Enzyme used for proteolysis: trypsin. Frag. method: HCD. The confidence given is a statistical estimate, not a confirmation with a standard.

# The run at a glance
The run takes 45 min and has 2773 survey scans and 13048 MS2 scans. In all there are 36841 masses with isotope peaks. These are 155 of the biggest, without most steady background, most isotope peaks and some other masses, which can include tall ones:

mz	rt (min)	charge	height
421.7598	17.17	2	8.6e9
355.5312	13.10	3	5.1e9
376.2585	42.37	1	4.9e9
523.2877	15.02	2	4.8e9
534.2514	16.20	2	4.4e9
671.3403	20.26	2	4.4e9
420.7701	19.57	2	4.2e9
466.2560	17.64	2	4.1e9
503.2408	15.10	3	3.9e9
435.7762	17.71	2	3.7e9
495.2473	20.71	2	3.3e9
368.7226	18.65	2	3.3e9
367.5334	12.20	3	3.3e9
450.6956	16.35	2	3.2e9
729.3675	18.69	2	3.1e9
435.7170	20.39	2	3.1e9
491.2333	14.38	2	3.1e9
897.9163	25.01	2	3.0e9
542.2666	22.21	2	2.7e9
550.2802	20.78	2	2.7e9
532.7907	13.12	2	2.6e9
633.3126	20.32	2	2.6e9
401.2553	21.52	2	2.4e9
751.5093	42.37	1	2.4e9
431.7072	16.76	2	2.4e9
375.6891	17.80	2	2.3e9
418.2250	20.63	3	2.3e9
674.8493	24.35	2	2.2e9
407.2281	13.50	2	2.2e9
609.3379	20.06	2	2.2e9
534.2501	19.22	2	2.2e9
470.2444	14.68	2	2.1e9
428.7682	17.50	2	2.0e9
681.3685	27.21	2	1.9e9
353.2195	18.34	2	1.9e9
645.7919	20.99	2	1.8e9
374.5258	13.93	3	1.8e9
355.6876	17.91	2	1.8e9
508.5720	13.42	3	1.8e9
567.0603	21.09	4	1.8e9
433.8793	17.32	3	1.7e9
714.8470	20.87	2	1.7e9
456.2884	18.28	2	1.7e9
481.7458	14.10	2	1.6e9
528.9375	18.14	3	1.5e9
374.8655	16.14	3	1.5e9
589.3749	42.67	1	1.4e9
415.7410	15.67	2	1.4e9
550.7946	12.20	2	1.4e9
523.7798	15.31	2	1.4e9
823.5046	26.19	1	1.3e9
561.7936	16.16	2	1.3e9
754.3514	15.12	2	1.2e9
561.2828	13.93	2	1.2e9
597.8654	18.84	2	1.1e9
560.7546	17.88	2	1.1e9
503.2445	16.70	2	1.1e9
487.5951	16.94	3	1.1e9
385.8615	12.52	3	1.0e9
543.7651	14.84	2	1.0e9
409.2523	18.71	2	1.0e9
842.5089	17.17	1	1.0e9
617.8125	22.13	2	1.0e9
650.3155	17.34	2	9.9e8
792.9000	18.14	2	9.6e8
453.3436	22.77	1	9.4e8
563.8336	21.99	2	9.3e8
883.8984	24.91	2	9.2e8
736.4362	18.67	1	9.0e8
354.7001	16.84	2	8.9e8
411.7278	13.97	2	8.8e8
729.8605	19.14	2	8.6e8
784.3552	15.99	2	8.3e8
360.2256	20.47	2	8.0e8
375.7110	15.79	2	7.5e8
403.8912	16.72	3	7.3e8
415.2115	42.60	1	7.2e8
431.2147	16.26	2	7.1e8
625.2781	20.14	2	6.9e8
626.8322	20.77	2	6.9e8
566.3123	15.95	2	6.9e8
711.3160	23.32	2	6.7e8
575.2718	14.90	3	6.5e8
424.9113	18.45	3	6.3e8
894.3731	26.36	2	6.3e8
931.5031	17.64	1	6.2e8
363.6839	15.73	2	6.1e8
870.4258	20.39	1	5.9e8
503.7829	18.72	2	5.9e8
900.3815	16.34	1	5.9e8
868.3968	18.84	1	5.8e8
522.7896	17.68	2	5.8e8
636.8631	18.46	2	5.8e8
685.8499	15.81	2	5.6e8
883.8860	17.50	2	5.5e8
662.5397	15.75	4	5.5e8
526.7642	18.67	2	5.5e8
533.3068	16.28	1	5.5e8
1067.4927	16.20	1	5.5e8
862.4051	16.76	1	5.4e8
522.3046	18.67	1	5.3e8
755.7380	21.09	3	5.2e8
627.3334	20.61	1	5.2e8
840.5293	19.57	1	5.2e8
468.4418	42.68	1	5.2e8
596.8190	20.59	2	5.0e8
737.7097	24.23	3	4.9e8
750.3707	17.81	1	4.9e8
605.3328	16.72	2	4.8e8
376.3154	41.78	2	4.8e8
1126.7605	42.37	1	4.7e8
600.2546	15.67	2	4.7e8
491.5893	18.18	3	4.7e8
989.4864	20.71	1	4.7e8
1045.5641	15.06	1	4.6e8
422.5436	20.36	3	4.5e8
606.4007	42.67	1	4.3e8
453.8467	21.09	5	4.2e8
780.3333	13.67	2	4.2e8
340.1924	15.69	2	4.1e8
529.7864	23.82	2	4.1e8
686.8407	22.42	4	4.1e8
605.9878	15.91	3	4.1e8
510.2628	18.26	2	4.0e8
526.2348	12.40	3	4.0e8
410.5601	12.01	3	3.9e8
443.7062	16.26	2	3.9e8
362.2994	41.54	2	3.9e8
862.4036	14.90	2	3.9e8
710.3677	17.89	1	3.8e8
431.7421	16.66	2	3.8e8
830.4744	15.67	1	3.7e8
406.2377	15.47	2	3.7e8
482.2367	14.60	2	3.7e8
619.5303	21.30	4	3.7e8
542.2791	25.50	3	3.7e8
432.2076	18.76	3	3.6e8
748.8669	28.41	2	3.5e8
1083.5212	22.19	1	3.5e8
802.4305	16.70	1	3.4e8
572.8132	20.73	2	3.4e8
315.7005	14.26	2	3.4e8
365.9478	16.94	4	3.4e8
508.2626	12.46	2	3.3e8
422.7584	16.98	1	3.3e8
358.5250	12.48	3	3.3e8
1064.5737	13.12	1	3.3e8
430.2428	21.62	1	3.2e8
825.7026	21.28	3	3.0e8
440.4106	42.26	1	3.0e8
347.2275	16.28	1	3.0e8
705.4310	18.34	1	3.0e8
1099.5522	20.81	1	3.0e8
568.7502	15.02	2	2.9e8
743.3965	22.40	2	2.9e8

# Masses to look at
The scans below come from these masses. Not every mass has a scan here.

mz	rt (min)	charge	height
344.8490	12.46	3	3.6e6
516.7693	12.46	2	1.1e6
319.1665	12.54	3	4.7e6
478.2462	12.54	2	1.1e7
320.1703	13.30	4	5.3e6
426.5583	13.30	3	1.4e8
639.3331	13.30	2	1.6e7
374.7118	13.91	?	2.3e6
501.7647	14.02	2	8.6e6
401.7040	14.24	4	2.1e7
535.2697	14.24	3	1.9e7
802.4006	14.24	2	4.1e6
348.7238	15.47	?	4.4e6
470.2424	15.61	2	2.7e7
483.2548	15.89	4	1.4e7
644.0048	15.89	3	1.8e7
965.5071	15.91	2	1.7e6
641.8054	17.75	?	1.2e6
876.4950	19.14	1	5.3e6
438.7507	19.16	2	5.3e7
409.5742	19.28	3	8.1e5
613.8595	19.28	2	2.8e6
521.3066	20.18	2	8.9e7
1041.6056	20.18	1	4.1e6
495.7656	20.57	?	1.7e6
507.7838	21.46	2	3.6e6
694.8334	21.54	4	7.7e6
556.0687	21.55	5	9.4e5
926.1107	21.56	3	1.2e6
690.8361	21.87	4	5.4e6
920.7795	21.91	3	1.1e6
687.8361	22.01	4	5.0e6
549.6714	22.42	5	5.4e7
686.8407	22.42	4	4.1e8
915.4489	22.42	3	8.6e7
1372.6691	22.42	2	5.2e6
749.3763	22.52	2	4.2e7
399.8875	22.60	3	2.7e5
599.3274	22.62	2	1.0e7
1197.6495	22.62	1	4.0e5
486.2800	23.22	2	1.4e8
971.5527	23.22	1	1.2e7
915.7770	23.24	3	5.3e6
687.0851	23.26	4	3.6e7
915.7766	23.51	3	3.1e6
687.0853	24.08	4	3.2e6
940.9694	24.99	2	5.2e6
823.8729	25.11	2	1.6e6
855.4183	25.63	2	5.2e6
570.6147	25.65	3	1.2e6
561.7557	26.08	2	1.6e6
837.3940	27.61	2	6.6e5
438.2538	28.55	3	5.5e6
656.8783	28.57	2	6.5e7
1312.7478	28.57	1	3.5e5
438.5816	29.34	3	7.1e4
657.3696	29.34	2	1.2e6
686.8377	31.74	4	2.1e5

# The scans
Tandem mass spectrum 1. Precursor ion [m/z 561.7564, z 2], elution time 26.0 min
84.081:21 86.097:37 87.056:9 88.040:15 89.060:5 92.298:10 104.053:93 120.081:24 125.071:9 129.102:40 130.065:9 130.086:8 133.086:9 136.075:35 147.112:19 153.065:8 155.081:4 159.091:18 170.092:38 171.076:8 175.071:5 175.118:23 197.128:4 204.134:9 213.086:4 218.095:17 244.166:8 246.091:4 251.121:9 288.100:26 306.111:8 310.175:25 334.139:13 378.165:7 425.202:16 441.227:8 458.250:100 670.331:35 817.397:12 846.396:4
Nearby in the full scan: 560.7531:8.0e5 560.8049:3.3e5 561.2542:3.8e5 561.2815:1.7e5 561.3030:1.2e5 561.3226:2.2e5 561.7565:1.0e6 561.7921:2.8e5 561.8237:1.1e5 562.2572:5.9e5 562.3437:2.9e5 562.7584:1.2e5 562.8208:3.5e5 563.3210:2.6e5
Proposed sequence: SSMFPDPWR - 0.99
Peaks accounted for: {"y1": 175.118, "y3": 458.250, "y5": 670.331, "y6": 817.397, "b2": 175.071, "b3": 306.111, "y3-NH3": 441.227, "b3-H2O": 288.100, "internal-PD": 213.086, "immonium D": 88.040, "immonium M": 104.053, "immonium F": 120.081, "immonium W": 159.091}

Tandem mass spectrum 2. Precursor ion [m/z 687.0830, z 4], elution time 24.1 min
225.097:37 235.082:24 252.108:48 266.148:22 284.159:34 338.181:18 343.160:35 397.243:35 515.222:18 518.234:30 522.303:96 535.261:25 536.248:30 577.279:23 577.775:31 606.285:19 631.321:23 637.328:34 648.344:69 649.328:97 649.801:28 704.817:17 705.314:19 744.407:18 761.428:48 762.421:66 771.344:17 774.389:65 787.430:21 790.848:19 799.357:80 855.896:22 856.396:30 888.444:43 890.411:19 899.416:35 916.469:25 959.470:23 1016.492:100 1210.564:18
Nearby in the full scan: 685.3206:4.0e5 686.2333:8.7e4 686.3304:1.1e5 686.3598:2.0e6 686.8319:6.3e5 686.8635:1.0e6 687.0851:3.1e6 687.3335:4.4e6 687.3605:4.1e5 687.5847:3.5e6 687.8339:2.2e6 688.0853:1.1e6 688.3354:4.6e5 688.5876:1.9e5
Proposed sequence: NHPSVIIWSLGNESGHGANHDALYR as its M+1 isotope - 0.45; alternatively none of these - 0.55
Peaks accounted for: {"y2": 338.181, "y4": 522.303, "y5": 637.328, "y6": 774.389, "y8": 959.470, "y9": 1016.492, "y10++": 577.279, "y11": 1210.564, "y15++": 799.357, "y16++": 855.896, "y17++": 899.416, "b2": 252.108, "b5": 535.261, "b6": 648.344, "b7": 761.428, "y13-H2O++": 704.817, "y13-NH3++": 705.314, "y15-NH3++": 790.848, "y17-H2O++": 890.411, "b2-NH3": 235.082, "b5-NH3": 518.234, "b6-NH3": 631.321, "b7-NH3": 744.407, "internal-PSV-H2O": 266.148, "internal-PSV": 284.159, "internal-PSVI": 397.243, "y10++ isotope": 577.775, "y16++ isotope": 856.396}

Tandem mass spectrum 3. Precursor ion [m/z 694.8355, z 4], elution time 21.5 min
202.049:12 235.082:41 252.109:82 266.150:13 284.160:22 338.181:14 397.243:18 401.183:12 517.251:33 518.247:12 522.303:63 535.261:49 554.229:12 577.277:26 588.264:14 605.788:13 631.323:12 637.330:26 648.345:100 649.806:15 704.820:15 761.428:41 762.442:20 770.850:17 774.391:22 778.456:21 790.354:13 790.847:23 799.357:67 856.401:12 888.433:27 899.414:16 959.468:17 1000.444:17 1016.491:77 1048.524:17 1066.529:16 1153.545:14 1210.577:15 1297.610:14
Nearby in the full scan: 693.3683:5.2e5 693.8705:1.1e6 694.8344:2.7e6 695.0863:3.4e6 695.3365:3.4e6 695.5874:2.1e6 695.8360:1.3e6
Proposed sequence: NHPSVIIW(+31.99)SLGNESGHGANHDALYR - 0.90
Peaks accounted for: {"y2": 338.181, "y4": 522.303, "y5": 637.330, "y6": 774.391, "y7": 888.433, "y8": 959.468, "y9": 1016.491, "y10": 1153.545, "y10++": 577.277, "y11": 1210.577, "y11++": 605.788, "y12": 1297.610, "y14++": 770.850, "y15++": 799.357, "y17++": 899.414, "b2": 252.109, "b5": 535.261, "b6": 648.345, "b7": 761.428, "b9": 1066.529, "y13-H2O++": 704.820, "y15-H2O++": 790.354, "y15-NH3++": 790.847, "b2-NH3": 235.082, "b5-H2O": 517.251, "b6-NH3": 631.323, "b9-H2O": 1048.524, "internal-PSV-H2O": 266.150, "internal-PSV": 284.160, "internal-PSVI": 397.243}

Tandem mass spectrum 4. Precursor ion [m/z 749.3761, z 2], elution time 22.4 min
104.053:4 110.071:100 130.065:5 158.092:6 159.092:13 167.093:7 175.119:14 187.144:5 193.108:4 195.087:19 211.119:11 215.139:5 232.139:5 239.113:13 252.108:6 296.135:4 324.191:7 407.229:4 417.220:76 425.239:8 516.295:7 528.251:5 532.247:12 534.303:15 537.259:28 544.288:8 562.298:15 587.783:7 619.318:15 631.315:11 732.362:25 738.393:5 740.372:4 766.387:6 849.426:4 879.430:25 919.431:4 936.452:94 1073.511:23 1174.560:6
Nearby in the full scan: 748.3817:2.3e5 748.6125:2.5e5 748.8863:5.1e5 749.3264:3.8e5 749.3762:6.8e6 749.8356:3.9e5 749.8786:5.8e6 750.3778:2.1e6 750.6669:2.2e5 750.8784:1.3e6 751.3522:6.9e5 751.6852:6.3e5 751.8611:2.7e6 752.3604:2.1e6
Proposed sequence: (-17.03)-QVLTHGFTVDGQGR - 0.99
Peaks accounted for: {"y1": 175.119, "y2": 232.139, "y4": 417.220, "y5": 532.247, "y6": 631.315, "y7": 732.362, "y8": 879.430, "y9": 936.452, "y10": 1073.511, "y10++": 537.259, "y11": 1174.560, "y11++": 587.783, "b3": 324.191, "b4": 425.239, "b5": 562.298, "b6": 619.318, "b7": 766.387, "y1-NH3": 158.092, "y9-NH3": 919.431, "y10-H2O++": 528.251, "b4-H2O": 407.229, "b5-H2O": 544.288, "b8-H2O": 849.426, "a5": 534.303, "a7": 738.393, "prec-H2O++": 740.372, "internal-HG-CO": 167.093, "internal-LT-CO": 187.144, "internal-HG": 195.087, "internal-TH-CO": 211.119, "internal-LT": 215.139, "internal-TH": 239.113, "internal-THG": 296.135, "immonium H": 110.071}

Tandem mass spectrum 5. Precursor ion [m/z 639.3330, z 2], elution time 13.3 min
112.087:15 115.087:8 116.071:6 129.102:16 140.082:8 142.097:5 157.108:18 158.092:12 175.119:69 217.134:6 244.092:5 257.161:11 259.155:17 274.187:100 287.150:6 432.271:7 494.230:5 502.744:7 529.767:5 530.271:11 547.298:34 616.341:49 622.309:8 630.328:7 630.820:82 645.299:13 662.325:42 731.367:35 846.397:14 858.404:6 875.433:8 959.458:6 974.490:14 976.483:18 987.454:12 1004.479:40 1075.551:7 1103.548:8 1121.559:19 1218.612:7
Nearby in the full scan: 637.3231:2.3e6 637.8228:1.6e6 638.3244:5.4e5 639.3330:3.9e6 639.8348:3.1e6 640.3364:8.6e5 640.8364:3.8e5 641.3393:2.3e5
Proposed sequence: RFKDDVNEVR - 0.99
Peaks accounted for: {"y1": 175.119, "y2": 274.187, "y5": 616.341, "y6": 731.367, "y7": 846.397, "y8": 974.490, "y9": 1121.559, "b3": 432.271, "b4": 547.298, "b5": 662.325, "b7": 875.433, "b8": 1004.479, "b8++": 502.744, "b9": 1103.548, "y1-H2O": 157.108, "y1-NH3": 158.092, "y2-NH3": 257.161, "b2-NH3": 287.150, "b4-NH3": 530.271, "b5-NH3": 645.299, "b7-NH3": 858.404, "b8-NH3": 987.454, "b8-NH3++": 494.230, "a8": 976.483, "a9": 1075.551, "prec-H2O++": 630.328, "prec-NH3++": 630.820, "internal-NE": 244.092, "immonium R-NH3": 112.087}

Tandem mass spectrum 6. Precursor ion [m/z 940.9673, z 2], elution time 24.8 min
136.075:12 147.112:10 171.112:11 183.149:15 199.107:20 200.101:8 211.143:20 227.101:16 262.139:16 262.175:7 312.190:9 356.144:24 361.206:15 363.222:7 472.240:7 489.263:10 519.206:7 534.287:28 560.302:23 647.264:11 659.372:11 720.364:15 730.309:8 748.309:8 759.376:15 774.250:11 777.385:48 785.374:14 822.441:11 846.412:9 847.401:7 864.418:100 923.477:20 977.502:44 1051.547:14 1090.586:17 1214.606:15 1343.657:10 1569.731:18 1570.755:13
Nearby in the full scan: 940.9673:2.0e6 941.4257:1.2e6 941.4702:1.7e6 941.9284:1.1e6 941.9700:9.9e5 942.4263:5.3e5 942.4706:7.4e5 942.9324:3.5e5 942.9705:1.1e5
Proposed sequence: LPTPEEYQTYVAQVDK - 0.99
Peaks accounted for: {"y1": 147.112, "y2": 262.139, "y3": 361.206, "y4": 489.263, "y5": 560.302, "y6": 659.372, "y7": 822.441, "y8": 923.477, "y9": 1051.547, "y10": 1214.606, "y11": 1343.657, "y13": 1569.731, "y13++": 785.374, "b2": 211.143, "b3": 312.190, "y4-NH3": 472.240, "a2": 183.149, "internal-PEE": 356.144, "internal-PEEY": 519.206, "internal-PEEYQ": 647.264, "internal-PEEYQT": 748.309, "immonium Y": 136.075}

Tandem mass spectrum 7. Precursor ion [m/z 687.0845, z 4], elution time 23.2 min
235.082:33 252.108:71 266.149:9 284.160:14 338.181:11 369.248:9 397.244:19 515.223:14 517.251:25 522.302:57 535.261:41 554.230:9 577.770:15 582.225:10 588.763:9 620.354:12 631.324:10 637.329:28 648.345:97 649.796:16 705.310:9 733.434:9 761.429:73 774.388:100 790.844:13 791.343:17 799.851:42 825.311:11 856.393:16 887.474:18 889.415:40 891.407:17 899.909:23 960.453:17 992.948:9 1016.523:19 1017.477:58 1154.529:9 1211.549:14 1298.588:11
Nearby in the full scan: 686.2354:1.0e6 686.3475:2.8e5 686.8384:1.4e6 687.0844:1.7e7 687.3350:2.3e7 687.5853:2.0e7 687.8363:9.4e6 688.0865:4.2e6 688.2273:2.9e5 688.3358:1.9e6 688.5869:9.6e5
Against scan 3, this peptide measures about 31.00 Da lighter. Shared peaks include scan 3's b2, b5, b6, b7, y2, y4, y5 and y6.
Proposed sequence: NHPSVIIWSLGNESGHGAN(+0.98)HDALYR - 0.99
Peaks accounted for: {"y2": 338.181, "y4": 522.302, "y5": 637.329, "y6": 774.388, "y7": 889.415, "y8": 960.453, "y9": 1017.477, "y10": 1154.529, "y10++": 577.770, "y11": 1211.549, "y12": 1298.588, "y12++": 649.796, "y15++": 799.851, "y16++": 856.393, "y17++": 899.909, "y18++": 992.948, "b2": 252.108, "b5": 535.261, "b6": 648.345, "b7": 761.429, "y13-H2O++": 705.310, "y15-H2O++": 790.844, "y15-NH3++": 791.343, "b2-NH3": 235.082, "b5-H2O": 517.251, "b6-NH3": 631.324, "b9-H2O": 1016.523, "a6": 620.354, "a7": 733.434, "internal-PSV-H2O": 266.149, "internal-PSV": 284.160, "internal-PSVI": 397.244}

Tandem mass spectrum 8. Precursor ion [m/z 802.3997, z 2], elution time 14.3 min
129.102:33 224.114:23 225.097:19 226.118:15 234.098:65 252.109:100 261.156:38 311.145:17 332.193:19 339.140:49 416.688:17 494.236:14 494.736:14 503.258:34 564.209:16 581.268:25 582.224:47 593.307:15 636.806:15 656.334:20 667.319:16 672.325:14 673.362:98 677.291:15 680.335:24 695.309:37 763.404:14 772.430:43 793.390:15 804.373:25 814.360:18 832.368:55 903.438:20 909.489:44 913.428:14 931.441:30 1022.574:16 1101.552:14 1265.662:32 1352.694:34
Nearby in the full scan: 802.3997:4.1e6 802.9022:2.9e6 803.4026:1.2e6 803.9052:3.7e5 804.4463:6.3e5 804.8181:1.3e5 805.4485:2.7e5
Proposed sequence: GGHSGGEIHVGLGNANK - 0.99
Peaks accounted for: {"y2": 261.156, "y3": 332.193, "y5": 503.258, "y7": 673.362, "y8": 772.430, "y9": 909.489, "y10": 1022.574, "y13": 1265.662, "y14": 1352.694, "b3": 252.109, "b4": 339.140, "b7": 582.224, "b8": 695.309, "b9": 832.368, "b9++": 416.688, "b10": 931.441, "b11++": 494.736, "b12": 1101.552, "b14++": 636.806, "b15++": 672.325, "y1-H2O": 129.102, "y7-NH3": 656.334, "b3-H2O": 234.098, "b9-H2O": 814.360, "b10-H2O": 913.428, "a3": 224.114, "a4": 311.145, "a8": 667.319, "a9": 804.373, "a10": 903.438, "prec-H2O++": 793.390, "internal-HS": 225.097}

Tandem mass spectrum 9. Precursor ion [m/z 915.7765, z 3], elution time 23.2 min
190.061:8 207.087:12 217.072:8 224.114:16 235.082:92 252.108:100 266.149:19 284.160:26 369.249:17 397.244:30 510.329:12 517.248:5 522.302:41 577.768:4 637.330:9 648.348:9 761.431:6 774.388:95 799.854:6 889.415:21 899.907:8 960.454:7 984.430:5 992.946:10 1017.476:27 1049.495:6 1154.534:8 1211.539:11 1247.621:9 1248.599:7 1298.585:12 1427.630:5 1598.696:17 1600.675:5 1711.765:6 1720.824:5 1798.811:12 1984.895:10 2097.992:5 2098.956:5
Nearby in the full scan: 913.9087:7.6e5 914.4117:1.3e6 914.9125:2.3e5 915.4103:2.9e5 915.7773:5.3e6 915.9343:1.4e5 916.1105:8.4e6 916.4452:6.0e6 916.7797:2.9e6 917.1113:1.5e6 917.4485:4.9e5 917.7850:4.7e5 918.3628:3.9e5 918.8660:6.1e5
Same neutral mass as scan 7, at another charge and at about the same time. The peaks in common include scan 7's y8, y9, y10, y10++, y12, y15++, y17++ and y18++.
Proposed sequence: NHPSVIIWSLGNESGHGAN(+0.98)HDALYR - 0.99
Peaks accounted for: {"y4": 522.302, "y5": 637.330, "y6": 774.388, "y7": 889.415, "y8": 960.454, "y9": 1017.476, "y10": 1154.534, "y10++": 577.768, "y12": 1298.585, "y13": 1427.630, "y15": 1598.696, "y15++": 799.854, "y16": 1711.765, "y17": 1798.811, "y17++": 899.907, "y18": 1984.895, "y18++": 992.946, "y19": 2097.992, "y19++": 1049.495, "y23++": 1247.621, "b2": 252.108, "b6": 648.348, "b7": 761.431, "y18-NH3++": 984.430, "b2-NH3": 235.082, "b5-H2O": 517.248, "a2": 224.114, "internal-PSV-H2O": 266.149, "internal-PSV": 284.160, "internal-PSVI": 397.244, "internal-PSVII": 510.329}

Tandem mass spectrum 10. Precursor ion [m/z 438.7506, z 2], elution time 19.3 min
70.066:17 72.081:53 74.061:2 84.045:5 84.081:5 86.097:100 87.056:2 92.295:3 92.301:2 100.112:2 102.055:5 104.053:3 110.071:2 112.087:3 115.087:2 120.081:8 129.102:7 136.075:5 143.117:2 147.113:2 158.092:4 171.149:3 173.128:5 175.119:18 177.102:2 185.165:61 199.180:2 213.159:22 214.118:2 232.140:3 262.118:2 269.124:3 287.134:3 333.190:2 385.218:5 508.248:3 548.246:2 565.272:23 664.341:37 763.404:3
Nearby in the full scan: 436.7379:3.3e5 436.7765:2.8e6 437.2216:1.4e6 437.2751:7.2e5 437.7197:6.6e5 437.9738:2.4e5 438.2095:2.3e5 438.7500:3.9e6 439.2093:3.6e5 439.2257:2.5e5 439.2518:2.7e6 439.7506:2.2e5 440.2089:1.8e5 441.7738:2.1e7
Proposed sequence: LVVGGFER - 0.99
Peaks accounted for: {"y1": 175.119, "y4": 508.248, "y5": 565.272, "y6": 664.341, "y7": 763.404, "b2": 213.159, "y1-NH3": 158.092, "y2-NH3": 287.134, "y5-NH3": 548.246, "a2": 185.165, "internal-VGG": 214.118, "internal-GGF": 262.118, "immonium V": 72.081, "immonium E-H2O": 84.045, "immonium L/I": 86.097, "immonium E": 102.055, "immonium R-NH3": 112.087, "immonium F": 120.081}

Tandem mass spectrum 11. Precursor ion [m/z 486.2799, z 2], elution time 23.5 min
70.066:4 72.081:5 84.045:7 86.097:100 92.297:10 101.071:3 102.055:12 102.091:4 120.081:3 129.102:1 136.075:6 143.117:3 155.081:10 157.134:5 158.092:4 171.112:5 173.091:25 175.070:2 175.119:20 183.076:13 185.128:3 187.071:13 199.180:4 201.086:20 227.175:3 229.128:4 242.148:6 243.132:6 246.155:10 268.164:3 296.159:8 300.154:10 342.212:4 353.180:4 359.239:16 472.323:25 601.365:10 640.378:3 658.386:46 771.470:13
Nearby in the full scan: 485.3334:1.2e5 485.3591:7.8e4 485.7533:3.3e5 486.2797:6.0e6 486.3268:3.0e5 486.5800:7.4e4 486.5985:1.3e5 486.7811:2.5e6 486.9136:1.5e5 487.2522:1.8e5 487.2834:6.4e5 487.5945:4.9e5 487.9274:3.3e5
Proposed sequence: EALGELLAR - 0.99
Peaks accounted for: {"y1": 175.119, "y2": 246.155, "y3": 359.239, "y4": 472.323, "y5": 601.365, "y6": 658.386, "y7": 771.470, "b2": 201.086, "y1-NH3": 158.092, "y2-NH3": 229.128, "y3-NH3": 342.212, "y6-H2O": 640.378, "b2-H2O": 183.076, "b3-H2O": 296.159, "b4-H2O": 353.180, "a1": 102.055, "a2": 173.091, "internal-LG-CO": 143.117, "internal-AL-CO": 157.134, "internal-LG": 171.112, "internal-AL": 185.128, "internal-GE": 187.071, "internal-LL-CO": 199.180, "internal-LL": 227.175, "internal-ALG": 242.148, "internal-EL": 243.132, "internal-LGE": 300.154, "immonium E-H2O": 84.045, "immonium L/I": 86.097}

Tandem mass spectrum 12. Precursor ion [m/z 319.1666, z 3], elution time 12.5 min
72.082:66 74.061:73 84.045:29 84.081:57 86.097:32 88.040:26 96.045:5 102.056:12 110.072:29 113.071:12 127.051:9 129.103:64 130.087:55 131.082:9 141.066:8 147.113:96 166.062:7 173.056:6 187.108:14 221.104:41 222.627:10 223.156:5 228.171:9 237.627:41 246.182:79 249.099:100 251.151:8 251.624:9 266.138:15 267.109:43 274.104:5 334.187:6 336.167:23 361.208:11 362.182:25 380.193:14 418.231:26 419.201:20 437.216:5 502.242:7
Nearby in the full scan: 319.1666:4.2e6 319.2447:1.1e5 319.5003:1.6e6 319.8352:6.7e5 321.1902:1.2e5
Proposed sequence: EHLGTGDVK - 0.99
Peaks accounted for: {"y1": 147.113, "y1++": 74.061, "y2": 246.182, "y3": 361.208, "y4": 418.231, "b2": 267.109, "b3": 380.193, "b4": 437.216, "y1-H2O": 129.103, "y1-NH3": 130.087, "y2-H2O": 228.171, "b2-H2O": 249.099, "b3-H2O": 362.182, "b4-H2O": 419.201, "a1": 102.056, "internal-GD": 173.056, "internal-HL-CO": 223.156, "internal-HL": 251.151, "internal-TGD": 274.104, "immonium V": 72.082, "immonium E-H2O": 84.045, "immonium K-NH3": 84.081, "immonium L/I": 86.097, "immonium D": 88.040, "immonium H": 110.072}

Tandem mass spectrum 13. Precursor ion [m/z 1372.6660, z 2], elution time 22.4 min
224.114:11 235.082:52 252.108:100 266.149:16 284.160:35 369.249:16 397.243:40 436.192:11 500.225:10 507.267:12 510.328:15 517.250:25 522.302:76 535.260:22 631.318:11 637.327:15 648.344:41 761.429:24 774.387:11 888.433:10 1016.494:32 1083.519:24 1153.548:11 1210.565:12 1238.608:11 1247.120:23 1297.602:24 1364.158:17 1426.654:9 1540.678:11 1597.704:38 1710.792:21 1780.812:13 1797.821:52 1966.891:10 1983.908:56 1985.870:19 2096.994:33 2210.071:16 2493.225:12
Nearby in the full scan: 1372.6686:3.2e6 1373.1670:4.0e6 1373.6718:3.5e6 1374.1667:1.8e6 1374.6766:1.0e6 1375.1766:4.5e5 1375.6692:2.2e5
Relative to scan 9, the neutral mass is about 0.99 Da lighter. Recurring here: scan 9's b2, b6, b7, y4, y5 and y6. Shifted by that mass: that scan's y7 to 888.433, y9 to 1016.494, y10 to 1153.548, y12 to 1297.602, y13 to 1426.654.
Proposed sequence: NHPSVIIWSLGNESGHGANHDALYR - 0.99
Peaks accounted for: {"y4": 522.302, "y5": 637.327, "y6": 774.387, "y7": 888.433, "y9": 1016.494, "y10": 1153.548, "y11": 1210.565, "y12": 1297.602, "y13": 1426.654, "y14": 1540.678, "y15": 1597.704, "y16": 1710.792, "y17": 1797.821, "y18": 1983.908, "y19": 2096.994, "y20": 2210.071, "y23": 2493.225, "y23++": 1247.120, "b2": 252.108, "b4": 436.192, "b5": 535.260, "b6": 648.344, "b7": 761.429, "y17-NH3": 1780.812, "y18-NH3": 1966.891, "y23-NH3++": 1238.608, "b2-NH3": 235.082, "b5-H2O": 517.250, "b6-NH3": 631.318, "a2": 224.114, "a5": 507.267, "prec-NH3++": 1364.158, "internal-PSV-H2O": 266.149, "internal-PSV": 284.160, "internal-PSVI": 397.243, "internal-PSVII": 510.328}

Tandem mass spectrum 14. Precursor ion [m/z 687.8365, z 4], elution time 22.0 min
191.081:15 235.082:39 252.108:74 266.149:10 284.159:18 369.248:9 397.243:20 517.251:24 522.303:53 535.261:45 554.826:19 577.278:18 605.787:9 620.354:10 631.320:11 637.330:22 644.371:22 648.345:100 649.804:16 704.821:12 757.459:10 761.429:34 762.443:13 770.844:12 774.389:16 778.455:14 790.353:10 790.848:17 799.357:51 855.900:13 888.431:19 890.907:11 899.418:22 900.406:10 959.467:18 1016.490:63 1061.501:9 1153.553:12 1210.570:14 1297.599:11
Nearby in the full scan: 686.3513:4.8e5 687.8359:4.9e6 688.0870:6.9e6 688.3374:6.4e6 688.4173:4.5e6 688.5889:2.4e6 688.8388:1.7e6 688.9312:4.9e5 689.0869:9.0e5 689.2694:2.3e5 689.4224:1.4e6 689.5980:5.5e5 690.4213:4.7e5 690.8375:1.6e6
Against scan 13, this peptide measures about 4.00 Da heavier. Recurring here: that scan's y4, y5, y6, y7, y9, y10, y11 and y12.
Proposed sequence: NHPSVIIW(+3.99)SLGNESGHGANHDALYR - 0.90
Peaks accounted for: {"y4": 522.303, "y5": 637.330, "y6": 774.389, "y7": 888.431, "y8": 959.467, "y9": 1016.490, "y10": 1153.553, "y10++": 577.278, "y11": 1210.570, "y11++": 605.787, "y12": 1297.599, "y14++": 770.844, "y15++": 799.357, "y16++": 855.900, "y17++": 899.418, "b2": 252.108, "b5": 535.261, "b6": 648.345, "b7": 761.429, "y13-H2O++": 704.821, "y15-H2O++": 790.353, "y15-NH3++": 790.848, "y17-NH3++": 890.907, "b2-NH3": 235.082, "b5-H2O": 517.251, "b6-NH3": 631.320, "a6": 620.354, "internal-PSV-H2O": 266.149, "internal-PSV": 284.159, "internal-PSVI": 397.243}

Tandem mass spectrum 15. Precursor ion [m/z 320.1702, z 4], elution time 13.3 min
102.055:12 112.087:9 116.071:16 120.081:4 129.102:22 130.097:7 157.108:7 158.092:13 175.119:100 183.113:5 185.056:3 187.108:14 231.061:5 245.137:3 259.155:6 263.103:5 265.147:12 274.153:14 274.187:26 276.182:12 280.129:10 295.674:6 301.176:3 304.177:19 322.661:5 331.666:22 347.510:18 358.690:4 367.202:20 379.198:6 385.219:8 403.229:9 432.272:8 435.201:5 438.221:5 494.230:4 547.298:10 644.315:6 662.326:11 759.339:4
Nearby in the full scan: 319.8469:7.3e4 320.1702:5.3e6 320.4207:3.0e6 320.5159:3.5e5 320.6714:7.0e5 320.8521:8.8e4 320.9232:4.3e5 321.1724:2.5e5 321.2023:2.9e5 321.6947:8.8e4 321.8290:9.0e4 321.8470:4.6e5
The same neutral mass as scan 5, in a different charge state and at about the same time. Shared peaks include scan 5's b3, b4, b5, y1 and y2.
Proposed sequence: RFKDDVNEVR - 0.99
Peaks accounted for: {"y1": 175.119, "y2": 274.187, "y3": 403.229, "b2": 304.177, "b3": 432.272, "b4": 547.298, "b4++": 274.153, "b5": 662.326, "b5++": 331.666, "b7++": 438.221, "y1-H2O": 157.108, "y1-NH3": 158.092, "y3-H2O": 385.219, "b4-H2O++": 265.147, "b5-H2O": 644.315, "b5-H2O++": 322.661, "b8-NH3++": 494.230, "a2": 276.182, "internal-DD": 231.061, "immonium E": 102.055, "immonium R-NH3": 112.087, "immonium F": 120.081}

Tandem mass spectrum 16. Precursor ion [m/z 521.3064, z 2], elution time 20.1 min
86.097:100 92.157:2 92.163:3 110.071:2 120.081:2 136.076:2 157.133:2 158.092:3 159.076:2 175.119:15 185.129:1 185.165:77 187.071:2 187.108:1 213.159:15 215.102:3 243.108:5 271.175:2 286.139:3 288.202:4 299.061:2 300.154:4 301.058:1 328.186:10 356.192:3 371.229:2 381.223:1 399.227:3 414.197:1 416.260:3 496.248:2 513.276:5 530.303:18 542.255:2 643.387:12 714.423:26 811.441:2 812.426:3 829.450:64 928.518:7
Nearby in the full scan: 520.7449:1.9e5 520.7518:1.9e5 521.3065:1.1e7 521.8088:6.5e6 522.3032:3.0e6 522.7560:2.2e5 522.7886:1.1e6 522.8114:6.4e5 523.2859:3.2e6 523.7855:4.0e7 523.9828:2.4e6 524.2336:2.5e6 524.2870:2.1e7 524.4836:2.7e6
Proposed sequence: LVDAINQLR - 0.99
Peaks accounted for: {"y1": 175.119, "y2": 288.202, "y3": 416.260, "y4": 530.303, "y5": 643.387, "y6": 714.423, "y7": 829.450, "y8": 928.518, "b2": 213.159, "b3": 328.186, "b4": 399.227, "y1-NH3": 158.092, "y2-NH3": 271.175, "y4-NH3": 513.276, "y7-H2O": 811.441, "y7-NH3": 812.426, "a2": 185.165, "a4": 371.229, "internal-AI-CO": 157.133, "internal-DA-CO": 159.076, "internal-AI": 185.129, "internal-DA": 187.071, "internal-VD-CO": 187.108, "internal-VD": 215.102, "internal-NQ": 243.108, "internal-VDA": 286.139, "internal-DAI": 300.154, "internal-INQ": 356.192, "internal-DAIN": 414.197, "immonium L/I": 86.097}

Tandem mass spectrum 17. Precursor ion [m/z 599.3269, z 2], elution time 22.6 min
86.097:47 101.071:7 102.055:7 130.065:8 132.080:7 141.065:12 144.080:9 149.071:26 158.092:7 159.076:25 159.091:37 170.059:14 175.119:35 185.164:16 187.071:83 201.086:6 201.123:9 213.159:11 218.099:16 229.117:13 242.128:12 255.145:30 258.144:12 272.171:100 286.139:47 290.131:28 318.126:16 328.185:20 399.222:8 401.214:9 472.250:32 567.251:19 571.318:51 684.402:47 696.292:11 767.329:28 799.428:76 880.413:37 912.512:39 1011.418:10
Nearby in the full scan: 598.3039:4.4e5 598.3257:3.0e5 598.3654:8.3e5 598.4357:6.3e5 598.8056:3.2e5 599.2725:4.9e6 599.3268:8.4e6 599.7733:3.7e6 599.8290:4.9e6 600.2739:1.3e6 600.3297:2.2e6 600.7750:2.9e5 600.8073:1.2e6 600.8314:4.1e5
Proposed sequence: GEVLDIVAEPR - 0.99
Peaks accounted for: {"y1": 175.119, "y2": 272.171, "y3": 401.214, "y4": 472.250, "y5": 571.318, "y6": 684.402, "y7": 799.428, "y8": 912.512, "b2": 187.071, "b3": 286.139, "b4": 399.222, "y1-NH3": 158.092, "y2-NH3": 255.145, "a2": 159.076, "a3": 258.144, "internal-VL-CO": 185.164, "internal-AE": 201.086, "internal-EV-CO": 201.123, "internal-VL": 213.159, "internal-EV": 229.117, "internal-VLD": 328.185, "immonium L/I": 86.097, "immonium E": 102.055}
Looks chimeric with: WMIAEGYGDR, 2+, precursor 599.27. Ions: b2 318.126, y5 567.251, y6 696.292, y7 767.329, y8 880.413

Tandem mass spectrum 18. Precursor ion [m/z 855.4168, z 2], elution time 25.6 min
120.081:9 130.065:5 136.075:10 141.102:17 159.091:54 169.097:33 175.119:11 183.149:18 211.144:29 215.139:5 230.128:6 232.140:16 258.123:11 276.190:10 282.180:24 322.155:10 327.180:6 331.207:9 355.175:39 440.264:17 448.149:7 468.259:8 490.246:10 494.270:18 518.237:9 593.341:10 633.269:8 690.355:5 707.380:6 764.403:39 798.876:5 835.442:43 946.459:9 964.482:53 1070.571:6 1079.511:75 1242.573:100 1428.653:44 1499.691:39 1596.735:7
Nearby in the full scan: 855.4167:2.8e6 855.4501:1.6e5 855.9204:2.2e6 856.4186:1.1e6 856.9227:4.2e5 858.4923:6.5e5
Proposed sequence: IPAWYDEAGNVYVGR - 0.99
Peaks accounted for: {"y1": 175.119, "y2": 232.140, "y3": 331.207, "y4": 494.270, "y5": 593.341, "y6": 707.380, "y7": 764.403, "y8": 835.442, "y9": 964.482, "y10": 1079.511, "y11": 1242.573, "y12": 1428.653, "y13": 1499.691, "y14": 1596.735, "y14++": 798.876, "b2": 211.144, "b3": 282.180, "b4": 468.259, "y6-NH3": 690.355, "a2": 183.149, "a4": 440.264, "internal-PA-CO": 141.102, "internal-PA": 169.097, "internal-AW-CO": 230.128, "internal-AW": 258.123, "internal-PAW": 355.175, "internal-PAWY": 518.237, "internal-PAWYD": 633.269, "immonium Y": 136.075, "immonium W": 159.091}

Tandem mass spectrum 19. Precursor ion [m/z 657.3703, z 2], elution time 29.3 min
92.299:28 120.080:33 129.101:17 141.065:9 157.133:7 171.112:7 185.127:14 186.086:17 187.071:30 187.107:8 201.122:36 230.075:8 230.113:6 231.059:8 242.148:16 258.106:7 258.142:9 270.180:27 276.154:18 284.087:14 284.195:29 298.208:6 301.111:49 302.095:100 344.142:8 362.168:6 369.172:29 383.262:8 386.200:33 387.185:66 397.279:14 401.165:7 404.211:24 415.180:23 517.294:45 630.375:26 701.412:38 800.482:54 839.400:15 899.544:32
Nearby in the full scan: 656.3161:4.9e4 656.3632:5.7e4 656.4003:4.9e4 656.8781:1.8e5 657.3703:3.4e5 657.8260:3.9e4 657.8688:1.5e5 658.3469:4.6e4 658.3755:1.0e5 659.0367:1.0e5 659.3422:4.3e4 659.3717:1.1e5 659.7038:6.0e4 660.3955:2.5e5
Proposed sequence: AN(+0.98)DIVVALLQEK - 0.98
Peaks accounted for: {"y2": 276.154, "y3": 404.211, "y4": 517.294, "y5": 630.375, "y6": 701.412, "y7": 800.482, "y8": 899.544, "b2": 187.071, "b3": 302.095, "b4": 415.180, "y1-H2O": 129.101, "y2-H2O": 258.142, "y3-H2O": 386.200, "y3-NH3": 387.185, "b3-H2O": 284.087, "internal-AL-CO": 157.133, "internal-VA": 171.112, "internal-AL": 185.127, "internal-QE-CO": 230.113, "internal-N(+0.98)D": 231.059, "internal-LQ": 242.148, "internal-QE": 258.106, "internal-VVA": 270.180, "internal-VAL": 284.195, "internal-ALL": 298.208, "internal-N(+0.98)DI": 344.142, "internal-IVVA": 383.262, "internal-VALL": 397.279}

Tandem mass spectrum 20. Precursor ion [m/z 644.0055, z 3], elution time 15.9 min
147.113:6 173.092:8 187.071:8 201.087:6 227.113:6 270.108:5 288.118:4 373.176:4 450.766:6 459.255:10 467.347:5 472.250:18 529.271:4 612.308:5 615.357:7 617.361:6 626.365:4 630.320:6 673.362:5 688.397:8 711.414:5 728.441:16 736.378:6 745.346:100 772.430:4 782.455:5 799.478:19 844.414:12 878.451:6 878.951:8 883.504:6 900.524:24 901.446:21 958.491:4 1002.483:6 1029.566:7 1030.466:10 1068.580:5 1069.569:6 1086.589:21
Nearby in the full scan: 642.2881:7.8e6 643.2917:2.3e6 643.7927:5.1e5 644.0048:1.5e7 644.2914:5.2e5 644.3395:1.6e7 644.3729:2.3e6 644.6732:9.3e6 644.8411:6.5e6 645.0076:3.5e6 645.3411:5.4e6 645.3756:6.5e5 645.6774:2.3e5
Proposed sequence: SRLDGTDVGETALRPSQK - 0.99
Peaks accounted for: {"y1": 147.113, "y4": 459.255, "y5": 615.357, "y6": 728.441, "y7": 799.478, "y8": 900.524, "y8++": 450.766, "y9": 1029.566, "y10": 1086.589, "b4": 472.250, "b5": 529.271, "b6": 630.320, "b7": 745.346, "b7++": 373.176, "b8": 844.414, "b14++": 736.378, "y3-NH3++": 173.092, "y6-NH3": 711.414, "y7-NH3": 782.455, "y8-NH3": 883.504, "y10-H2O": 1068.580, "y10-NH3": 1069.569, "b2-NH3": 227.113, "b6-H2O": 612.308, "internal-GE": 187.071, "internal-GET-H2O": 270.108, "internal-GET": 288.118}

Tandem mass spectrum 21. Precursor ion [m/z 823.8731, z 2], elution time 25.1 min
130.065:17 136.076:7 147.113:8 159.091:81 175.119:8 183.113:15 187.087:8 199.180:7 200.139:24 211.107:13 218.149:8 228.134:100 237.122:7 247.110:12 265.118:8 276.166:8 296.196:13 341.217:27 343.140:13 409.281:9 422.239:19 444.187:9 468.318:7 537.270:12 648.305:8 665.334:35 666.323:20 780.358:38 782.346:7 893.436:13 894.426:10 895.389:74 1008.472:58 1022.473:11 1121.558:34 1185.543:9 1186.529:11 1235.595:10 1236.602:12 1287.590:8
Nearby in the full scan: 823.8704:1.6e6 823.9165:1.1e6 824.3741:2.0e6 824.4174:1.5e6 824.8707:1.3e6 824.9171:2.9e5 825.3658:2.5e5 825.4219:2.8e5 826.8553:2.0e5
Proposed sequence: SSWTYELDENGFAK - 0.99
Peaks accounted for: {"y1": 147.113, "y2": 218.149, "y4": 422.239, "y7": 780.358, "y8": 893.436, "y9": 1022.473, "y10": 1185.543, "y2-H2O": 200.139, "y6-NH3": 648.305, "b3-H2O": 343.140, "b4-H2O": 444.187, "immonium Y": 136.076, "immonium W": 159.091}

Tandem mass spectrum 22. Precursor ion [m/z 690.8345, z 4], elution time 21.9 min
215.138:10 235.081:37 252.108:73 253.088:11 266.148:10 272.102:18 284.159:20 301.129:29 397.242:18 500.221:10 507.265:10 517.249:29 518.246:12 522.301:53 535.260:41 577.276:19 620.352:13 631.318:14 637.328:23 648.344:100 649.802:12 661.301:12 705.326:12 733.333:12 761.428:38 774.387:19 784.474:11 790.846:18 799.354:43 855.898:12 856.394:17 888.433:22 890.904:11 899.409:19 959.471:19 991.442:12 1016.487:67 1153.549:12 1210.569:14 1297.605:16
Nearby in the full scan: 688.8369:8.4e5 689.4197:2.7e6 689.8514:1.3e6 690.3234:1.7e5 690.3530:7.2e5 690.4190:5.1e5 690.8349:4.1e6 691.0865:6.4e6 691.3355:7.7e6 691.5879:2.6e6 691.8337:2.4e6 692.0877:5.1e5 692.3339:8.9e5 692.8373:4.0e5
Compared with scan 13, the neutral mass is about 15.99 Da heavier. The peaks in common include that scan's y4, y5, y6, y7, y9, y10, y11 and y12.
Proposed sequence: NHPSVIIW(+15.99)SLGNESGHGANHDALYR - 0.90
Peaks accounted for: {"y4": 522.301, "y5": 637.328, "y6": 774.387, "y7": 888.433, "y8": 959.471, "y9": 1016.487, "y10": 1153.549, "y10++": 577.276, "y11": 1210.569, "y12": 1297.605, "y15++": 799.354, "y16++": 855.898, "y17++": 899.409, "b2": 252.108, "b5": 535.260, "b6": 648.344, "b7": 761.428, "y15-NH3++": 790.846, "y17-NH3++": 890.904, "y18-H2O++": 991.442, "b2-NH3": 235.081, "b5-H2O": 517.249, "b6-NH3": 631.318, "a5": 507.265, "a6": 620.352, "internal-PSV-H2O": 266.148, "internal-PSV": 284.159, "internal-PSVI": 397.242, "y16++ isotope": 856.394}

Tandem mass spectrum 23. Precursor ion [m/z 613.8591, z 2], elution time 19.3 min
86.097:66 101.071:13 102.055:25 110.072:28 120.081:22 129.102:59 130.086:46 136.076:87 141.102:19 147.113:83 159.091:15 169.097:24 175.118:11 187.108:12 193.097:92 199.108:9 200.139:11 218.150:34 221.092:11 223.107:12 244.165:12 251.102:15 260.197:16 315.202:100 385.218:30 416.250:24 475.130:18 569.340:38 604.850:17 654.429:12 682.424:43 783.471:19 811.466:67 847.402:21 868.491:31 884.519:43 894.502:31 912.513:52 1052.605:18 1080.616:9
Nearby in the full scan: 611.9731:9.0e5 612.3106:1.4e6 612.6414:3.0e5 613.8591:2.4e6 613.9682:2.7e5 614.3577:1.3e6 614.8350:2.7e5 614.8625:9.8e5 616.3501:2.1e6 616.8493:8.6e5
Proposed sequence: RLDLALETPAK - 0.99
Peaks accounted for: {"y1": 147.113, "y2": 218.150, "y3": 315.202, "y4": 416.250, "b3": 385.218, "b5": 569.340, "b6": 682.424, "b7": 811.466, "b8": 912.513, "y1-H2O": 129.102, "y1-NH3": 130.086, "y2-H2O": 200.139, "y10-H2O": 1052.605, "b8-H2O": 894.502, "a6": 654.429, "a7": 783.471, "a8": 884.519, "prec-H2O++": 604.850, "internal-PA-CO": 141.102, "internal-PA": 169.097, "internal-TP": 199.108, "immonium L/I": 86.097, "immonium E": 102.055}

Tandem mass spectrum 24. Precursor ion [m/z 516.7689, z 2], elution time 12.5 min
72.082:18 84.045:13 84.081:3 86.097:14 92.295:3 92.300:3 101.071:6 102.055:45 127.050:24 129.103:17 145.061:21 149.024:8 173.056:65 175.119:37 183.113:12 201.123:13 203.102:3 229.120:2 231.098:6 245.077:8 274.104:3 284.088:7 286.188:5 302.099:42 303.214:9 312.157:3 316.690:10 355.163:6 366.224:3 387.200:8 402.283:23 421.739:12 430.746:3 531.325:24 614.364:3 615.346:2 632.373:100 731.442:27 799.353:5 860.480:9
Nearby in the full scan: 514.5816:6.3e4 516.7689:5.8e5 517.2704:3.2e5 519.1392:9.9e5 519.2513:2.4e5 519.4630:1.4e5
Proposed sequence: GDEVTEVKR - 0.99
Peaks accounted for: {"y1": 175.119, "y2": 303.214, "y3": 402.283, "y4": 531.325, "y5": 632.373, "y5++": 316.690, "y6": 731.442, "y6++": 366.224, "y7": 860.480, "y7++": 430.746, "b2": 173.056, "b3": 302.099, "y2-NH3": 286.188, "y5-H2O": 614.364, "y5-NH3": 615.346, "y7-H2O++": 421.739, "b3-H2O": 284.088, "a2": 145.061, "a3": 274.104, "internal-VT-H2O": 183.113, "internal-VT": 201.123, "internal-TE-CO": 203.102, "internal-EV": 229.120, "internal-TE": 231.098, "internal-DE": 245.077, "immonium V": 72.082, "immonium E-H2O": 84.045, "immonium K-NH3": 84.081, "immonium E": 102.055}

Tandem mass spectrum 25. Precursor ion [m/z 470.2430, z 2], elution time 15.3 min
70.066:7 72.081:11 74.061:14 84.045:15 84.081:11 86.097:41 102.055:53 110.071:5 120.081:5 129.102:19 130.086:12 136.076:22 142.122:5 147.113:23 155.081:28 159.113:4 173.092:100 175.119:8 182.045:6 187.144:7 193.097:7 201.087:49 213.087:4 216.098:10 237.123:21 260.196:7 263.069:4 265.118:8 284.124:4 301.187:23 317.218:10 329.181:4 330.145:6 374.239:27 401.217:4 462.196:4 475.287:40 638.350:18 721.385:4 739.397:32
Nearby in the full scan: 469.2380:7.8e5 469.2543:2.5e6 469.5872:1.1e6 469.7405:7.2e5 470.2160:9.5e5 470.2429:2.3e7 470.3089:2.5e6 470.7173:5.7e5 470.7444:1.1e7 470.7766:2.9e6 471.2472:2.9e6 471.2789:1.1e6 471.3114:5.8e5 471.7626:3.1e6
Proposed sequence: AETYTGGLK - 0.99
Peaks accounted for: {"y1": 147.113, "y2": 260.196, "y3": 317.218, "y4": 374.239, "y5": 475.287, "y6": 638.350, "y7": 739.397, "b2": 201.087, "y1-H2O": 129.102, "y1-NH3": 130.086, "y7-H2O": 721.385, "b3-H2O": 284.124, "a2": 173.092, "internal-TGG": 216.098, "internal-TY-CO": 237.123, "internal-TY": 265.118, "internal-TGGL": 329.181, "immonium T": 74.061, "immonium E-H2O": 84.045, "immonium K-NH3": 84.081, "immonium L/I": 86.097, "immonium E": 102.055, "immonium Y": 136.076}

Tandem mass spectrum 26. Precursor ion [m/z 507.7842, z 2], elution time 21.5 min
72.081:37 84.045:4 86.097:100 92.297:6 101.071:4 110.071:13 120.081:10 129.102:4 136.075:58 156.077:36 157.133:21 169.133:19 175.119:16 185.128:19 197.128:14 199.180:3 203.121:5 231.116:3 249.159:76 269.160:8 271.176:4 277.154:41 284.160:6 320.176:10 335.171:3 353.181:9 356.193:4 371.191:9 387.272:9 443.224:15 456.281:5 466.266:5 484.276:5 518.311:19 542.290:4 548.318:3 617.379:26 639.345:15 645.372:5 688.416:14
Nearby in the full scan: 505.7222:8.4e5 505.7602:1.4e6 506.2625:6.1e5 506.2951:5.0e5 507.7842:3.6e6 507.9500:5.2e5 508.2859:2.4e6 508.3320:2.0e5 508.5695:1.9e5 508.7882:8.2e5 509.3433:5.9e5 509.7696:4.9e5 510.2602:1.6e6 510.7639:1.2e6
Proposed sequence: LYVPVSSLH - 0.99
Peaks accounted for: {"y1": 156.077, "y2": 269.160, "y3": 356.193, "y4": 443.224, "y5": 542.290, "y6": 639.345, "y6++": 320.176, "b2": 277.154, "a2": 249.159, "internal-VP-CO": 169.133, "internal-VP": 197.128, "internal-PVS": 284.160, "internal-PVSS": 371.191, "internal-PVSSL": 484.276, "immonium V": 72.081, "immonium L/I": 86.097, "immonium H": 110.071, "immonium Y": 136.075}

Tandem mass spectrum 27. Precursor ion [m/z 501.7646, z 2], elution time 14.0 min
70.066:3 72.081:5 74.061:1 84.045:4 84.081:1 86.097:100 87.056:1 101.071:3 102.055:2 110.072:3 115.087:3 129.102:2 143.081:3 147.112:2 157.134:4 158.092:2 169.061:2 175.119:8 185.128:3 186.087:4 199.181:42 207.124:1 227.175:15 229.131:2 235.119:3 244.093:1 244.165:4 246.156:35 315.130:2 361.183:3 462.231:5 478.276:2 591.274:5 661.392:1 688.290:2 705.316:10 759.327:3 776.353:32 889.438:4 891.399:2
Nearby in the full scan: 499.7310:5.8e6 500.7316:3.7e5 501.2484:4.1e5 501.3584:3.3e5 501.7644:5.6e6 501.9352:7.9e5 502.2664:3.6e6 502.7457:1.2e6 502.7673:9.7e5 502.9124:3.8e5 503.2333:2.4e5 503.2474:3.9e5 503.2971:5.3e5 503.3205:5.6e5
Proposed sequence: LLANETDAR - 0.99
Peaks accounted for: {"y1": 175.119, "y2": 246.156, "y3": 361.183, "y4": 462.231, "y5": 591.274, "y6": 705.316, "y7": 776.353, "y8": 889.438, "b2": 227.175, "y1-NH3": 158.092, "y2-NH3": 229.131, "y6-NH3": 688.290, "y7-NH3": 759.327, "a2": 199.181, "internal-LA-CO": 157.134, "internal-LA": 185.128, "internal-AN": 186.087, "internal-NE": 244.093, "internal-ANE": 315.130, "immonium T": 74.061, "immonium E-H2O": 84.045, "immonium L/I": 86.097, "immonium N": 87.056, "immonium E": 102.055}

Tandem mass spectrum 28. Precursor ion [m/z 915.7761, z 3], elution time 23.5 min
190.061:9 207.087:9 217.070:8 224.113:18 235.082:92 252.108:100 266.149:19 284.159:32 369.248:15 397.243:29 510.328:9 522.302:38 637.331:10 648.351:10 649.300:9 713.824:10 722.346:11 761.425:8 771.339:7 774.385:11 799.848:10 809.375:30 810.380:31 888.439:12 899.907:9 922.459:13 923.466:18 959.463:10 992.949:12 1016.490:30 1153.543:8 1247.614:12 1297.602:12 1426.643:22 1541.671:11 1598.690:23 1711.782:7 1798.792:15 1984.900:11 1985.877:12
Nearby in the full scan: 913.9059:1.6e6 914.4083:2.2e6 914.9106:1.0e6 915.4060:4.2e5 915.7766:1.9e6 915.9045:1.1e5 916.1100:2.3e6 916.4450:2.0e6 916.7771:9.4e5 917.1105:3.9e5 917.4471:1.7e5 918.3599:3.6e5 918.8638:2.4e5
The same precursor as scan 9 and at about the same time. A modification may sit on another residue here, which would move the fragments between the two sites. Shared peaks include that scan's y15, y15++, y16, y17, y17++, y18, y18++ and y23++.
Proposed sequence: NHPSVIIWSLGN(+0.98)ESGHGANHDALYR - 0.99
Peaks accounted for: {"y4": 522.302, "y5": 637.331, "y6": 774.385, "y7": 888.439, "y8": 959.463, "y9": 1016.490, "y10": 1153.543, "y12": 1297.602, "y12++": 649.300, "y13": 1426.643, "y13++": 713.824, "y14": 1541.671, "y14++": 771.339, "y15": 1598.690, "y15++": 799.848, "y16": 1711.782, "y17": 1798.792, "y17++": 899.907, "y18": 1984.900, "y18++": 992.949, "y23++": 1247.614, "b2": 252.108, "b6": 648.351, "b7": 761.425, "b2-NH3": 235.082, "a2": 224.113, "internal-PSV-H2O": 266.149, "internal-PSV": 284.159, "internal-PSVI": 397.243, "internal-PSVII": 510.328}

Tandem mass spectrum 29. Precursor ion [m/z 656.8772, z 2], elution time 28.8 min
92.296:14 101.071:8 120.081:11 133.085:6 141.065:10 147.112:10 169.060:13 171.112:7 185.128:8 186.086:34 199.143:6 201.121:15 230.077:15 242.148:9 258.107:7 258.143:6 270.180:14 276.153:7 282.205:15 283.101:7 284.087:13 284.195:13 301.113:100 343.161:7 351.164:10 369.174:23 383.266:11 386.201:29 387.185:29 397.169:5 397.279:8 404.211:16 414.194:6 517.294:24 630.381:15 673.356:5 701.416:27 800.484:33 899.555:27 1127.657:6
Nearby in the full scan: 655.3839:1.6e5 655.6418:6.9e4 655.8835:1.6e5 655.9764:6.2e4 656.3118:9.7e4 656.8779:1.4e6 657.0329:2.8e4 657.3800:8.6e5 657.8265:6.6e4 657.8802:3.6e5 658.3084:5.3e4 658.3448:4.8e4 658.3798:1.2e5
Against scan 19, this peptide measures about 0.99 Da lighter. Recurring here: scan 19's y2, y3, y4, y5, y6, y7 and y8. Moved by the same mass: scan 19's b2 to 186.086, b3 to 301.113, b4 to 414.194.
Proposed sequence: ANDIVVALLQEK - 0.99
Peaks accounted for: {"y1": 147.112, "y2": 276.153, "y3": 404.211, "y4": 517.294, "y5": 630.381, "y6": 701.416, "y7": 800.484, "y8": 899.555, "y10": 1127.657, "b2": 186.086, "b3": 301.113, "b4": 414.194, "y2-H2O": 258.143, "y3-H2O": 386.201, "y3-NH3": 387.185, "b2-NH3": 169.060, "b3-H2O": 283.101, "b3-NH3": 284.087, "b4-NH3": 397.169, "internal-VA": 171.112, "internal-AL": 185.128, "internal-VV": 199.143, "internal-ND": 230.077, "internal-LQ": 242.148, "internal-QE": 258.107, "internal-VVA": 270.180, "internal-VAL": 284.195, "internal-NDI": 343.161, "internal-IVVA": 383.266, "internal-VALL": 397.279, "immonium Q": 101.071}

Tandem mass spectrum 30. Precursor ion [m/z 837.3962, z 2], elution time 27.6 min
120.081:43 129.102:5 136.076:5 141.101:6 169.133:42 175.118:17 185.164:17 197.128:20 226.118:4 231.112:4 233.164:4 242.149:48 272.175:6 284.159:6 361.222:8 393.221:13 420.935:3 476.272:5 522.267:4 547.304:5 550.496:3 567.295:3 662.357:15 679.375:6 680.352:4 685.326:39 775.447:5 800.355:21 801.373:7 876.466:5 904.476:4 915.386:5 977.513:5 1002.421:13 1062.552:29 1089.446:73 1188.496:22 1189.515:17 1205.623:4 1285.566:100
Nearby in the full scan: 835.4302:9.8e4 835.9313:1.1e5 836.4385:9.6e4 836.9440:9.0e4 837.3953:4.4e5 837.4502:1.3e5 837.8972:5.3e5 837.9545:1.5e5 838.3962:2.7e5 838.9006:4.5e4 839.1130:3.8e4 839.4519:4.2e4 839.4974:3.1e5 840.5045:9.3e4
Proposed sequence: AGLFPVSSDDYEAFR - 0.99
Peaks accounted for: {"y1": 175.118, "y3": 393.221, "y4": 522.267, "y5": 685.326, "y6": 800.355, "y7": 915.386, "y8": 1002.421, "y9": 1089.446, "y10": 1188.496, "y11": 1285.566, "b3": 242.149, "internal-PV-CO": 169.133, "internal-PV": 197.128, "internal-PVS": 284.159, "immonium F": 120.081, "immonium Y": 136.076}

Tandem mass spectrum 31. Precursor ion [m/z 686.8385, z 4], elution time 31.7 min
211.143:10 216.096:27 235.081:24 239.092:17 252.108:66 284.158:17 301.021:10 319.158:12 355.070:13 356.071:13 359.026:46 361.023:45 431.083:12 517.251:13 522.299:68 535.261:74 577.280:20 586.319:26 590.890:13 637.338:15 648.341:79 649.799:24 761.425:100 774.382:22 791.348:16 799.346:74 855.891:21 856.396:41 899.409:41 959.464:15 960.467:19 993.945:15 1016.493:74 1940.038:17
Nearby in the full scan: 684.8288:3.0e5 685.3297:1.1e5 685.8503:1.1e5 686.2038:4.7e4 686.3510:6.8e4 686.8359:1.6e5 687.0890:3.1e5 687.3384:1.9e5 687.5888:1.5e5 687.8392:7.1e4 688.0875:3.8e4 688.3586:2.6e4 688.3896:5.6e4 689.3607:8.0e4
Same neutral mass as scan 13, in a different charge state, but 9 min later. Recurring here: scan 13's b2, b5, b6, b7, y4, y5, y6 and y9.
Proposed sequence: NHPSVIIWSLGNESGHGANHDALYR - 0.99
Peaks accounted for: {"y4": 522.299, "y5": 637.338, "y6": 774.382, "y8": 959.464, "y9": 1016.493, "y10++": 577.280, "y15++": 799.346, "y16++": 855.891, "y17++": 899.409, "b2": 252.108, "b5": 535.261, "b6": 648.341, "b7": 761.425, "b2-NH3": 235.081, "b5-H2O": 517.251, "b16-NH3++": 856.396, "internal-PSV": 284.158}

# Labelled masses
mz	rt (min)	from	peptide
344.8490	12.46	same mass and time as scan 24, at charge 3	GDEVTEVKR
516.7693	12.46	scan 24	GDEVTEVKR
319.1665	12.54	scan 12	EHLGTGDVK
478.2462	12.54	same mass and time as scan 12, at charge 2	EHLGTGDVK
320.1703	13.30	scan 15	RFKDDVNEVR
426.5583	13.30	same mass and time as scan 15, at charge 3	RFKDDVNEVR
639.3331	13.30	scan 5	RFKDDVNEVR
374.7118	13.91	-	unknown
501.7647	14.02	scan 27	LLANETDAR
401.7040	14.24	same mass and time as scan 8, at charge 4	GGHSGGEIHVGLGNANK
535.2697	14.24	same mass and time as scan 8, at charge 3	GGHSGGEIHVGLGNANK
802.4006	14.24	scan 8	GGHSGGEIHVGLGNANK
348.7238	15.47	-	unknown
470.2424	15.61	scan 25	AETYTGGLK
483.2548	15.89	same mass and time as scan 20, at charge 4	SRLDGTDVGETALRPSQK
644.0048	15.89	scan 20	SRLDGTDVGETALRPSQK
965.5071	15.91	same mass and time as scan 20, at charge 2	SRLDGTDVGETALRPSQK
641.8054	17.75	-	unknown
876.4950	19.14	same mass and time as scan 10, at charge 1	LVVGGFER
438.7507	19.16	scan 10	LVVGGFER
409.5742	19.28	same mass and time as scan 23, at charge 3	RLDLALETPAK
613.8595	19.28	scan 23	RLDLALETPAK
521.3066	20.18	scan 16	LVDAINQLR
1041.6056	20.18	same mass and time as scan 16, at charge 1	LVDAINQLR
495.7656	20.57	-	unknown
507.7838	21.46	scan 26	LYVPVSSLH
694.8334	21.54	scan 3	NHPSVIIW(+31.99)SLGNESGHGANHDALYR
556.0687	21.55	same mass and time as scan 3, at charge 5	NHPSVIIW(+31.99)SLGNESGHGANHDALYR
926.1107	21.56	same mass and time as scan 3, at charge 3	NHPSVIIW(+31.99)SLGNESGHGANHDALYR
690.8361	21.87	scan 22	NHPSVIIW(+15.99)SLGNESGHGANHDALYR
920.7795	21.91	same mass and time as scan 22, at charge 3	NHPSVIIW(+15.99)SLGNESGHGANHDALYR
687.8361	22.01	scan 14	NHPSVIIW(+3.99)SLGNESGHGANHDALYR
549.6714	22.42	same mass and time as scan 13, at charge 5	NHPSVIIWSLGNESGHGANHDALYR
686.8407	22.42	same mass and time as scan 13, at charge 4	NHPSVIIWSLGNESGHGANHDALYR
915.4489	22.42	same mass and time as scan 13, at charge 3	NHPSVIIWSLGNESGHGANHDALYR
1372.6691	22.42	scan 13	NHPSVIIWSLGNESGHGANHDALYR
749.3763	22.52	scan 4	(-17.03)-QVLTHGFTVDGQGR
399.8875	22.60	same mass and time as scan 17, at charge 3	GEVLDIVAEPR
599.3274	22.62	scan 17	GEVLDIVAEPR
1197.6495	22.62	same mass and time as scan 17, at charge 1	GEVLDIVAEPR
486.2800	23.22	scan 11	EALGELLAR
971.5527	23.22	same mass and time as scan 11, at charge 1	EALGELLAR
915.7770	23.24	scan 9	NHPSVIIWSLGNESGHGAN(+0.98)HDALYR
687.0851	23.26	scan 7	NHPSVIIWSLGNESGHGAN(+0.98)HDALYR
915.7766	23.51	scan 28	NHPSVIIWSLGN(+0.98)ESGHGANHDALYR
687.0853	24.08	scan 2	NHPSVIIWSLGNESGHGANHDALYR as its M+1 isotope (only a guess)
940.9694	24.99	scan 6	LPTPEEYQTYVAQVDK
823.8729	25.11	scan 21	SSWTYELDENGFAK
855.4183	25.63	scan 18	IPAWYDEAGNVYVGR
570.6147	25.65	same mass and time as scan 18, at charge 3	IPAWYDEAGNVYVGR
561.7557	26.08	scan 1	SSMFPDPWR
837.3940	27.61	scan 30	AGLFPVSSDDYEAFR
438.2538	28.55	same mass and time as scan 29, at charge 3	ANDIVVALLQEK
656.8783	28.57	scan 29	ANDIVVALLQEK
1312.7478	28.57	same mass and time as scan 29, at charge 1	ANDIVVALLQEK
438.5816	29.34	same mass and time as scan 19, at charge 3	AN(+0.98)DIVVALLQEK
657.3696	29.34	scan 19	AN(+0.98)DIVVALLQEK
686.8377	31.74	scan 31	NHPSVIIWSLGNESGHGANHDALYR